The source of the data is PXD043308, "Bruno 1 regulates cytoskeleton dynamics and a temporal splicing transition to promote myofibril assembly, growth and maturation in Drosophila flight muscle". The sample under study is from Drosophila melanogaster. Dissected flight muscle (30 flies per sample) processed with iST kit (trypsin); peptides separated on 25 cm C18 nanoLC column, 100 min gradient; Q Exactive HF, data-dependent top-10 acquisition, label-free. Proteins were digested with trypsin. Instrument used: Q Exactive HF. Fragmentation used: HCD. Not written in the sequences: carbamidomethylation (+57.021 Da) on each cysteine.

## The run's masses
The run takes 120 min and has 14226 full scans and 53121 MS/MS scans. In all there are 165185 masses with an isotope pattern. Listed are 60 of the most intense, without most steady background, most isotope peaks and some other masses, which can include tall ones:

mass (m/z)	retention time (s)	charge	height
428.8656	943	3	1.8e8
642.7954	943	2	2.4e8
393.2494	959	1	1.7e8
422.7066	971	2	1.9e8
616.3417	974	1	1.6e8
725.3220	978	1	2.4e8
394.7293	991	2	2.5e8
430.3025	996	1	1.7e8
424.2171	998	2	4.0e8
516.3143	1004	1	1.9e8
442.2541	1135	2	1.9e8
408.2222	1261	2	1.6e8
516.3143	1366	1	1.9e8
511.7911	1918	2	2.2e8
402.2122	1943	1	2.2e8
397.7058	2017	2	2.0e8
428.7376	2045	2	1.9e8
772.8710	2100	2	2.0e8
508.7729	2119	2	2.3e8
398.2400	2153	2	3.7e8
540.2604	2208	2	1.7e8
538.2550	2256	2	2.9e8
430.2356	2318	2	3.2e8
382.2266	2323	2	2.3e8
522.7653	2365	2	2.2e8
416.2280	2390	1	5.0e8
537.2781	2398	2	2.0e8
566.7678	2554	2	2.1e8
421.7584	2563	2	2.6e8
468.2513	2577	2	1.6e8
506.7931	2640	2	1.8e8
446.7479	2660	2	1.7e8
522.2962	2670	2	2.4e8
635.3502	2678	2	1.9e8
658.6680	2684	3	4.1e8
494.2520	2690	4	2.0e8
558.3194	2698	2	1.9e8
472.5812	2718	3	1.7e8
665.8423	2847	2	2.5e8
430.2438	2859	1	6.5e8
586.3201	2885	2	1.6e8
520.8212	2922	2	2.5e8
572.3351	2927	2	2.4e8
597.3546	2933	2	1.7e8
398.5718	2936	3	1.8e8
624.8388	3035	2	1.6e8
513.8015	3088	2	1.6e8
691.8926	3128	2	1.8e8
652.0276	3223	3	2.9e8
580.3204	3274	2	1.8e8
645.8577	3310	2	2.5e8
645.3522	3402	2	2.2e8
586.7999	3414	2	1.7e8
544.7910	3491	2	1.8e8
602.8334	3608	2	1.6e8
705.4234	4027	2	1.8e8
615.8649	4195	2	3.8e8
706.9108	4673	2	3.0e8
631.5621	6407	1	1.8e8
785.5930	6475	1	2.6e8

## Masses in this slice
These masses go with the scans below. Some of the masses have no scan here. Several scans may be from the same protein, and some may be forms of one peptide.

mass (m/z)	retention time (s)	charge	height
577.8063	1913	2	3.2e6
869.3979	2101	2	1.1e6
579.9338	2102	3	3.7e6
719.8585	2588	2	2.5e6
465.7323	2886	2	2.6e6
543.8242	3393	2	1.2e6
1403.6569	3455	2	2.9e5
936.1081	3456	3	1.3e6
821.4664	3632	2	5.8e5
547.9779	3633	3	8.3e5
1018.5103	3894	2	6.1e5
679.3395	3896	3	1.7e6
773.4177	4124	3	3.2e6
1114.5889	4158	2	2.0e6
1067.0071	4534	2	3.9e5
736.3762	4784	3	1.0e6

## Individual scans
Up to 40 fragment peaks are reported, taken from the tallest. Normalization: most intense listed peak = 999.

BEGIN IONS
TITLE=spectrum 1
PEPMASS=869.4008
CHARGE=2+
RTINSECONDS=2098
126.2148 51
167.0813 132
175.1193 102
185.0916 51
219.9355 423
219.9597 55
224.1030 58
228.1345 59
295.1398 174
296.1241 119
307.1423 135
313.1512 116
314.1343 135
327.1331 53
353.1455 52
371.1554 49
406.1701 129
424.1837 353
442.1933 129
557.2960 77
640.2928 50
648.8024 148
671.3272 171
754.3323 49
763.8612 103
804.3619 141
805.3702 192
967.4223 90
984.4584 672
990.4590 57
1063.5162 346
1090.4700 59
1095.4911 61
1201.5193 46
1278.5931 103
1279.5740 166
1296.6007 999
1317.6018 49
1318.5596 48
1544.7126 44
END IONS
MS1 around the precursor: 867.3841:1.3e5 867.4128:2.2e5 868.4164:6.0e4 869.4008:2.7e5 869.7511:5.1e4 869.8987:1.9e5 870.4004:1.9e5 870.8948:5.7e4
Fragment matches:
307.1423 → y2
557.2960 → y4
671.3272 → y5
984.4584 → y8
1296.6007 → y11
648.8024 → y11++
805.3702 → y14++
313.1512 → b4
442.1933 → b5
754.3323 → b8
1318.5596 → b13
967.4223 → y8-NH3
1095.4911 → y9-NH3
1278.5931 → y11-H2O
1279.5740 → y11-NH3
640.2928 → y11-NH3++
295.1398 → b4-H2O
424.1837 → b5-H2O
167.0813 → internal-PS-H2O
185.0916 → internal-PS
296.1241 → internal-PSE-H2O
314.1343 → internal-PSE
371.1554 → internal-GPSE
Top candidate: AGPSEPSQPTDNHLCK (firm)

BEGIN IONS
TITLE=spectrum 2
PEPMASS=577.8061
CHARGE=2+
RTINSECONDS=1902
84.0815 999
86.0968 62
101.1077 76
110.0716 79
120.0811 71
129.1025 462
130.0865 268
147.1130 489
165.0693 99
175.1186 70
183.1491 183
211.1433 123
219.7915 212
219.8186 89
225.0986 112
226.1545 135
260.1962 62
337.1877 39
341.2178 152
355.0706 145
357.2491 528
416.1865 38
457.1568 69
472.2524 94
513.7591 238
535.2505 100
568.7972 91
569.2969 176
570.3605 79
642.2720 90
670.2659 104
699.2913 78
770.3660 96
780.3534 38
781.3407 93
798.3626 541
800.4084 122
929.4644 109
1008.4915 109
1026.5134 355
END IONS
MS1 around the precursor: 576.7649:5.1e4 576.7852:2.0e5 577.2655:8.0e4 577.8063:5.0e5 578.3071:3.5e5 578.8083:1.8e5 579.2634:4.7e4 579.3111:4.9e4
Fragment matches:
147.1130 → y1
260.1962 → y2
357.2491 → y3
570.3605 → y6
800.4084 → y8
929.4644 → y9
1026.5134 → y10
513.7591 → y10++
226.1545 → b2
642.2720 → b6
699.2913 → b7
798.3626 → b8
1008.4915 → b10
129.1025 → y1-H2O
130.0865 → y1-NH3
337.1877 → b3-H2O
780.3534 → b8-H2O
781.3407 → b8-NH3
101.1077 → a1
770.3660 → a8
568.7972 → precursor-H2O++
569.2969 → precursor-NH3++
183.1491 → internal-PI-CO
211.1433 → internal-PI
457.1568 → internal-PEDD
84.0815 → K-NH3 immonium
86.0968 → L/I immonium
Top candidate: KPEDDGGVPIK (firm)

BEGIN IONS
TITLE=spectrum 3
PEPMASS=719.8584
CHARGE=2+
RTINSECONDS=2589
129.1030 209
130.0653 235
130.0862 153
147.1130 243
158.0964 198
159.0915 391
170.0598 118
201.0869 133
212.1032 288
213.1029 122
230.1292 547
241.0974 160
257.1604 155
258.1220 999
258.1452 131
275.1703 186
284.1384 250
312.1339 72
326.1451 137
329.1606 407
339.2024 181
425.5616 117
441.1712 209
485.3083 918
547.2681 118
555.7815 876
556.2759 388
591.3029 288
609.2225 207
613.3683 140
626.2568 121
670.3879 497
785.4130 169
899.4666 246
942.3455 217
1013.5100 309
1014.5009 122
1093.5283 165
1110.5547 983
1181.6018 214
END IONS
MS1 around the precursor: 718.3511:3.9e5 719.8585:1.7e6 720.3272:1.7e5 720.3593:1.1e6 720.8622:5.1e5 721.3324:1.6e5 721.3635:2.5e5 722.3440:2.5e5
Fragment matches:
147.1130 → y1
275.1703 → y2
485.3083 → y4
613.3683 → y6
670.3879 → y7
785.4130 → y8
899.4666 → y9
1013.5100 → y10
1110.5547 → y11
555.7815 → y11++
1181.6018 → y12
591.3029 → y12++
258.1220 → b2
329.1606 → b3
129.1030 → y1-H2O
130.0862 → y1-NH3
257.1604 → y2-H2O
258.1452 → y2-NH3
1093.5283 → y11-NH3
547.2681 → y11-NH3++
230.1292 → a2
212.1032 → internal-PN
326.1451 → internal-PNN
339.2024 → internal-PIQ
441.1712 → internal-PNND
159.0915 → W immonium
Top candidate: WAAPNNDGGAPIQK (firm)

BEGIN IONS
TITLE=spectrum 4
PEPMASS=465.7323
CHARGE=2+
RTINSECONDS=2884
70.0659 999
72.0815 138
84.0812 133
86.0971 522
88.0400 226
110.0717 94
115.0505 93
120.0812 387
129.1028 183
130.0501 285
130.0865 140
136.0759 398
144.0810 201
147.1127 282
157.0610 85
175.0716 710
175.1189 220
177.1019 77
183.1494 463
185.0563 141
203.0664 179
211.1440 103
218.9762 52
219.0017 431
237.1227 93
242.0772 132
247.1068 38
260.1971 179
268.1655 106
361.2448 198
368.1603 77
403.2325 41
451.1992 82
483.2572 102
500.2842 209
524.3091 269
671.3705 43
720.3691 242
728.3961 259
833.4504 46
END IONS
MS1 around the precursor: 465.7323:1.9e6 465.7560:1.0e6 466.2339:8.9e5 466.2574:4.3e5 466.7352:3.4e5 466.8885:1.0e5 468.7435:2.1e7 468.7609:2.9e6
Fragment matches:
147.1127 → y1
260.1971 → y2
361.2448 → y3
524.3091 → y4
671.3705 → y5
728.3961 → y6
203.0664 → b2
129.1028 → y1-H2O
130.0865 → y1-NH3
185.0563 → b2-H2O
242.0772 → b3-H2O
88.0400 → a1
175.0716 → a2
368.1603 → internal-GFY
84.0812 → K-NH3 immonium
86.0971 → L/I immonium
120.0812 → F immonium
136.0759 → Y immonium
Top candidate: DSGFYTLK (firm)

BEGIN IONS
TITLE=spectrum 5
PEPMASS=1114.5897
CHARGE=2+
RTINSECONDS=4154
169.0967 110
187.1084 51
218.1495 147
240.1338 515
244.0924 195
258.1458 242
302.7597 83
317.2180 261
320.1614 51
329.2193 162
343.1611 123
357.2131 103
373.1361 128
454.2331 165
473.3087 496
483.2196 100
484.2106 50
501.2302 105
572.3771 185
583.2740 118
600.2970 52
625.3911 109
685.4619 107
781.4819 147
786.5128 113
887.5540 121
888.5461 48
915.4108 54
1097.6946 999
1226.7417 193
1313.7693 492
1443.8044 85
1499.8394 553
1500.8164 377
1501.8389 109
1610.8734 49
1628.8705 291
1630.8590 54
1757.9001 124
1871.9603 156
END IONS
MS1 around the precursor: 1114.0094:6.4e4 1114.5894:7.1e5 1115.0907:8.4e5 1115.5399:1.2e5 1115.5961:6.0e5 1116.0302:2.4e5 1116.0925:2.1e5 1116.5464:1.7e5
Fragment matches:
218.1495 → y2
317.2180 → y3
473.3087 → y5
572.3771 → y6
685.4619 → y7
786.5128 → y8
887.5540 → y9
1097.6946 → y11
1226.7417 → y12
1313.7693 → y13
1499.8394 → y15
1628.8705 → y16
1757.9001 → y17
1871.9603 → y18
187.1084 → b2
258.1458 → b3
357.2131 → b4
600.2970 → b6
915.4108 → b9
1610.8734 → y16-H2O
169.0967 → b2-H2O
240.1338 → b3-H2O
454.2331 → b5-NH3
583.2740 → b6-NH3
329.2193 → a4
244.0924 → internal-NE
343.1611 → internal-VNE
373.1361 → internal-NEE
625.3911 → internal-PLTTLV
Top candidate: VSAVNEEGESEPLTTLVGVVAK (firm)

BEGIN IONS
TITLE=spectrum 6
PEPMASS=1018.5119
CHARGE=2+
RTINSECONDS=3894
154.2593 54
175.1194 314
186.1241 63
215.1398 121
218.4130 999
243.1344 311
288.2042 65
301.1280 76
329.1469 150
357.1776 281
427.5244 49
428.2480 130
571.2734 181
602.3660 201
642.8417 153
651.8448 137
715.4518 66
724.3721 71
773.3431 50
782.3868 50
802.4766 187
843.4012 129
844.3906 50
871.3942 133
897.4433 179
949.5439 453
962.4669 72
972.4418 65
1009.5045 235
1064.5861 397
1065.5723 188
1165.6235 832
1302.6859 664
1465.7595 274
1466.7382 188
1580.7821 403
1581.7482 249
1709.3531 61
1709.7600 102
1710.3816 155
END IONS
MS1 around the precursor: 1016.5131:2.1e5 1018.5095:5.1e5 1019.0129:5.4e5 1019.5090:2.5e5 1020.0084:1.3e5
Fragment matches:
175.1194 → y1
288.2042 → y2
602.3660 → y5
715.4518 → y6
802.4766 → y7
949.5439 → y8
1064.5861 → y9
1165.6235 → y10
1302.6859 → y11
651.8448 → y11++
1465.7595 → y12
1580.7821 → y13
897.4433 → y15++
243.1344 → b2
357.1776 → b3
571.2734 → b5
871.3942 → b7
972.4418 → b8
642.8417 → y11-H2O++
724.3721 → y12-H2O++
782.3868 → y13-NH3++
215.1398 → a2
843.4012 → a7
1009.5045 → precursor-H2O++
301.1280 → internal-YH
329.1469 → internal-NVD
428.2480 → internal-ITNV
Top candidate: IENVDYHTDFSITNVLR (firm)

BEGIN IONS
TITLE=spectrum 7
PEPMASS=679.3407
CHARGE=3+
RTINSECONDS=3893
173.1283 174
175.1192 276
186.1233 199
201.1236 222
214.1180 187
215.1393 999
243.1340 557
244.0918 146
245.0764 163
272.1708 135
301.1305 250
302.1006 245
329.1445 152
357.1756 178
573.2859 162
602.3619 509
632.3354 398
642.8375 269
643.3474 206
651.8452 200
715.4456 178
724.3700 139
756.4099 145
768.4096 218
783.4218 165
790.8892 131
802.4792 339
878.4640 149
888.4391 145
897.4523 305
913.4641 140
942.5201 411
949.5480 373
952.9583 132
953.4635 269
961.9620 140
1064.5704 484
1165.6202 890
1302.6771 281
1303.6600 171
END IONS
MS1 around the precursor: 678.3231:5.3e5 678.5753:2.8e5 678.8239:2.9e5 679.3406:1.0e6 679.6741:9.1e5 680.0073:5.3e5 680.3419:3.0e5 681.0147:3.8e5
The same neutral mass as scan 6, in a different charge state and at about the same time. Recurring here: scan 6's y6, y7, y8, y9, y10, y11, y11++ and y15++.
Fragment matches:
175.1192 → y1
602.3619 → y5
715.4456 → y6
802.4792 → y7
949.5480 → y8
1064.5704 → y9
1165.6202 → y10
1302.6771 → y11
651.8452 → y11++
790.8892 → y13++
897.4523 → y15++
961.9620 → y16++
243.1340 → b2
357.1756 → b3
642.8375 → y11-H2O++
724.3700 → y12-H2O++
888.4391 → y15-H2O++
952.9583 → y16-H2O++
215.1393 → a2
173.1283 → internal-SI-CO
186.1233 → internal-NV-CO
201.1236 → internal-SI
214.1180 → internal-NV
244.0918 → internal-EN
301.1305 → internal-YH
329.1445 → internal-NVD
953.4635 → y16-H2O++ M+1
Top candidate: IENVDYHTDFSITNVLR (firm)

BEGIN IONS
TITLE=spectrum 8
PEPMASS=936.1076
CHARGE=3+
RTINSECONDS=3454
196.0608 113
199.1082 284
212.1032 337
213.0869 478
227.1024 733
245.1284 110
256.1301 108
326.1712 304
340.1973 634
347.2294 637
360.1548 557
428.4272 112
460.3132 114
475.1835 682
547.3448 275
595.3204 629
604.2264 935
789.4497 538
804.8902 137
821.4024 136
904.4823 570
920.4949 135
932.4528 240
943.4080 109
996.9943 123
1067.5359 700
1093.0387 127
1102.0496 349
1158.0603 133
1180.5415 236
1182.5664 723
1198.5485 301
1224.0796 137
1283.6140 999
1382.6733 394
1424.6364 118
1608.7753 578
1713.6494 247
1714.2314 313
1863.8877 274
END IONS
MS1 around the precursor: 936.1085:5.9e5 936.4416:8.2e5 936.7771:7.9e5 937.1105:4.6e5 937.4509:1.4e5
Fragment matches:
347.2294 → y3
460.3132 → y4
547.3448 → y5
789.4497 → y7
904.4823 → y8
1067.5359 → y9
1182.5664 → y10
1283.6140 → y11
1382.6733 → y12
1608.7753 → y14
804.8902 → y14++
1863.8877 → y17
932.4528 → y17++
1102.0496 → y20++
1224.0796 → y22++
213.0869 → b2
360.1548 → b3
475.1835 → b4
604.2264 → b5
943.4080 → b8
1198.5485 → b11
1424.6364 → b13
1093.0387 → y20-H2O++
1158.0603 → y21-NH3++
1180.5415 → b11-H2O
199.1082 → internal-TP
212.1032 → internal-PN
227.1024 → internal-EP
245.1284 → internal-PF
256.1301 → internal-PGT
326.1712 → internal-PEV
340.1973 → internal-PNK
595.3204 → internal-PNKPGT
Top candidate: DPFDEPNKPGTPEVTDYDNQSISLK (firm)

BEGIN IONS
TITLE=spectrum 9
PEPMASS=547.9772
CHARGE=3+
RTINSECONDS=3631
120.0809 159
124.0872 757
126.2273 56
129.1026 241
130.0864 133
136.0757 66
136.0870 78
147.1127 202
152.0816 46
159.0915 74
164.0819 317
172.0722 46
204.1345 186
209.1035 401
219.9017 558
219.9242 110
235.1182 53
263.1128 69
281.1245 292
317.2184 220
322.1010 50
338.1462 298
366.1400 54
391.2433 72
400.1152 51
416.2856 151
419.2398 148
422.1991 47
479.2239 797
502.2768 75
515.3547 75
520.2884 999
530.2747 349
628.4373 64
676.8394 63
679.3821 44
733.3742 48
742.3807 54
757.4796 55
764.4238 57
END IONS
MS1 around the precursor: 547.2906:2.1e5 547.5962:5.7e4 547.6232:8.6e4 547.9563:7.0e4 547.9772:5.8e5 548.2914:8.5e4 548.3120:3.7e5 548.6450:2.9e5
Fragment matches:
147.1127 → y1
204.1345 → y2
317.2184 → y3
416.2856 → y4
515.3547 → y5
628.4373 → y6
757.4796 → y7
679.3821 → y12++
172.0722 → b2
129.1026 → y1-H2O
130.0864 → y1-NH3
Top candidate: NGIDRETVELVVLGK (firm)

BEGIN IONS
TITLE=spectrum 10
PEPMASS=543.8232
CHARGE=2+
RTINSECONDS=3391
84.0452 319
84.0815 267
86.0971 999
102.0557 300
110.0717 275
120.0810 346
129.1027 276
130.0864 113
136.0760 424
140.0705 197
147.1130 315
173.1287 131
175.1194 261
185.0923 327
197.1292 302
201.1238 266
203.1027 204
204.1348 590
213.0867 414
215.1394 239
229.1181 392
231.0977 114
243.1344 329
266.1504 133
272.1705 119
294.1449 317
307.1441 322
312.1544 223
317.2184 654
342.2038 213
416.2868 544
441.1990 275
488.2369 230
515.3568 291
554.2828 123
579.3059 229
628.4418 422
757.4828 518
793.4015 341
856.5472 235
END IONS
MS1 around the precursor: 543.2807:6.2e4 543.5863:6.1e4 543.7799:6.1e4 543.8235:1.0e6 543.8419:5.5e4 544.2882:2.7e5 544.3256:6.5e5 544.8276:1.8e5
Against scan 9, this peptide measures about 555.28 Da lighter. Recurring here: that scan's y1, y2, y3, y4, y5, y6 and y7.
Fragment matches:
147.1130 → y1
204.1348 → y2
317.2184 → y3
416.2868 → y4
515.3568 → y5
628.4418 → y6
757.4828 → y7
856.5472 → y8
231.0977 → b2
129.1027 → y1-H2O
130.0864 → y1-NH3
213.0867 → b2-H2O
312.1544 → b3-H2O
441.1990 → b4-H2O
554.2828 → b5-H2O
102.0557 → a1
203.1027 → a2
173.1287 → internal-TV-CO
201.1238 → internal-TV
215.1394 → internal-EL-CO
229.1181 → internal-VE
243.1344 → internal-EL
342.2038 → internal-VEL
84.0452 → E-H2O immonium
84.0815 → K-NH3 immonium
86.0971 → L/I immonium
Top candidate: ETVELVVLGK (firm)

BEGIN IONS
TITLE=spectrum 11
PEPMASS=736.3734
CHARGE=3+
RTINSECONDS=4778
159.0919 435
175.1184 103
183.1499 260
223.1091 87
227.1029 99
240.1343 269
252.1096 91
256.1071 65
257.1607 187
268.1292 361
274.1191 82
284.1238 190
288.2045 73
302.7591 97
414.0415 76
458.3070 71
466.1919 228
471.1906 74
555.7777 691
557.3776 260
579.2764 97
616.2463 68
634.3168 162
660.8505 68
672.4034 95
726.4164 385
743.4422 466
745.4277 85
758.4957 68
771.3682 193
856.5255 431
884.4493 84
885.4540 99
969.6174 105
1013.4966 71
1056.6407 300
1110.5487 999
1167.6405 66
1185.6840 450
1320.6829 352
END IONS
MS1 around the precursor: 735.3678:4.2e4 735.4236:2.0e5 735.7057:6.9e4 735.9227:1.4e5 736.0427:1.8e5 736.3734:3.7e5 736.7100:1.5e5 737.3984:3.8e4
Fragment matches:
175.1184 → y1
634.3168 → y4
771.3682 → y5
884.4493 → y6
1013.4966 → y7
1110.5487 → y8
555.7777 → y8++
1320.6829 → y10
660.8505 → y10++
274.1191 → b2
256.1071 → b2-H2O
284.1238 → internal-GEP
159.0919 → W immonium
885.4540 → y6 M+1
Top candidate: WSVDVLGEPIPELHWSWR via the M+1 peak (good)

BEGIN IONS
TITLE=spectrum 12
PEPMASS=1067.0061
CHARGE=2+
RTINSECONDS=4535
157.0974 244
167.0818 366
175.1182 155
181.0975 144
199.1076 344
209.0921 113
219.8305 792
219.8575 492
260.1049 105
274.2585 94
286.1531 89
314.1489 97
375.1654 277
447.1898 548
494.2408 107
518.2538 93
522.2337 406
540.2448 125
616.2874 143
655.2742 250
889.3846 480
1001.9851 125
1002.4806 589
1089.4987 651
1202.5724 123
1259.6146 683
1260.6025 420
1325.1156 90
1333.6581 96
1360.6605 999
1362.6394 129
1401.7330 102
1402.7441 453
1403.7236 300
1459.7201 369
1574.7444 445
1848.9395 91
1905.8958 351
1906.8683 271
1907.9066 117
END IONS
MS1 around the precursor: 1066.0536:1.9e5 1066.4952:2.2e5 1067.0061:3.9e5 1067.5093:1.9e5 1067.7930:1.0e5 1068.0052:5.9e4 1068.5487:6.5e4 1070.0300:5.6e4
Fragment matches:
175.1182 → y1
616.2874 → y4
889.3846 → y7
1089.4987 → y9
1202.5724 → y10
1259.6146 → y11
1360.6605 → y12
1459.7201 → y13
1574.7444 → y14
1905.8958 → y17
1001.9851 → y18++
209.0921 → b2-H2O
540.2448 → b5-H2O
655.2742 → b6-H2O
199.1076 → a2
1002.4806 → y18++ M+1
Top candidate: EPPSFDVTGLSLGSEYMFR via the M+1 peak (firm)

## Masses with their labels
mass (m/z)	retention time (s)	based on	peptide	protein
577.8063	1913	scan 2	KPEDDGGVPIK	Bent, isoform I (L0MN91)
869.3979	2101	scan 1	AGPSEPSQPTDNHLCK	Bent, isoform I (L0MN91)
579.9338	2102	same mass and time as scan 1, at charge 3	AGPSEPSQPTDNHLCK	Bent, isoform I (L0MN91)
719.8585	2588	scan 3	WAAPNNDGGAPIQK	Bent, isoform I (L0MN91)
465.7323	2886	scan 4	DSGFYTLK	Bent, isoform I (L0MN91)
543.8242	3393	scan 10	ETVELVVLGK	Bent, isoform I (L0MN91)
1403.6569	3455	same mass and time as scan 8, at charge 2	DPFDEPNKPGTPEVTDYDNQSISLK	Bent, isoform I (L0MN91)
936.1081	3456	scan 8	DPFDEPNKPGTPEVTDYDNQSISLK	Bent, isoform I (L0MN91)
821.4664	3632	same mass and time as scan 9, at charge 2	NGIDRETVELVVLGK	Bent, isoform I (L0MN91)
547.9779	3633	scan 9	NGIDRETVELVVLGK	Bent, isoform I (L0MN91)
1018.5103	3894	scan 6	IENVDYHTDFSITNVLR	Bent, isoform I (L0MN91)
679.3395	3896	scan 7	IENVDYHTDFSITNVLR	Bent, isoform I (L0MN91)
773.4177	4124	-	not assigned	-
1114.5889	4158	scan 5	VSAVNEEGESEPLTTLVGVVAK	Bent, isoform I (L0MN91)
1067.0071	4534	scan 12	EPPSFDVTGLSLGSEYMFR via the M+1 peak	Bent, isoform I (L0MN91)
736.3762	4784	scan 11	WSVDVLGEPIPELHWSWR via the M+1 peak	Bent, isoform I (L0MN91)

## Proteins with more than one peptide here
- Scans 1, 2, 3, 4, 5, 6, 7, 8, 9, 10, 11 and 12: 11 peptides of Bent, isoform I (bt, L0MN91). These scans cover residues 2514-2529, 2555-2572, 2585-2601, 2603-2610, 2615-2629, 2653-2663 and 2688-2767 of its 8866 residues.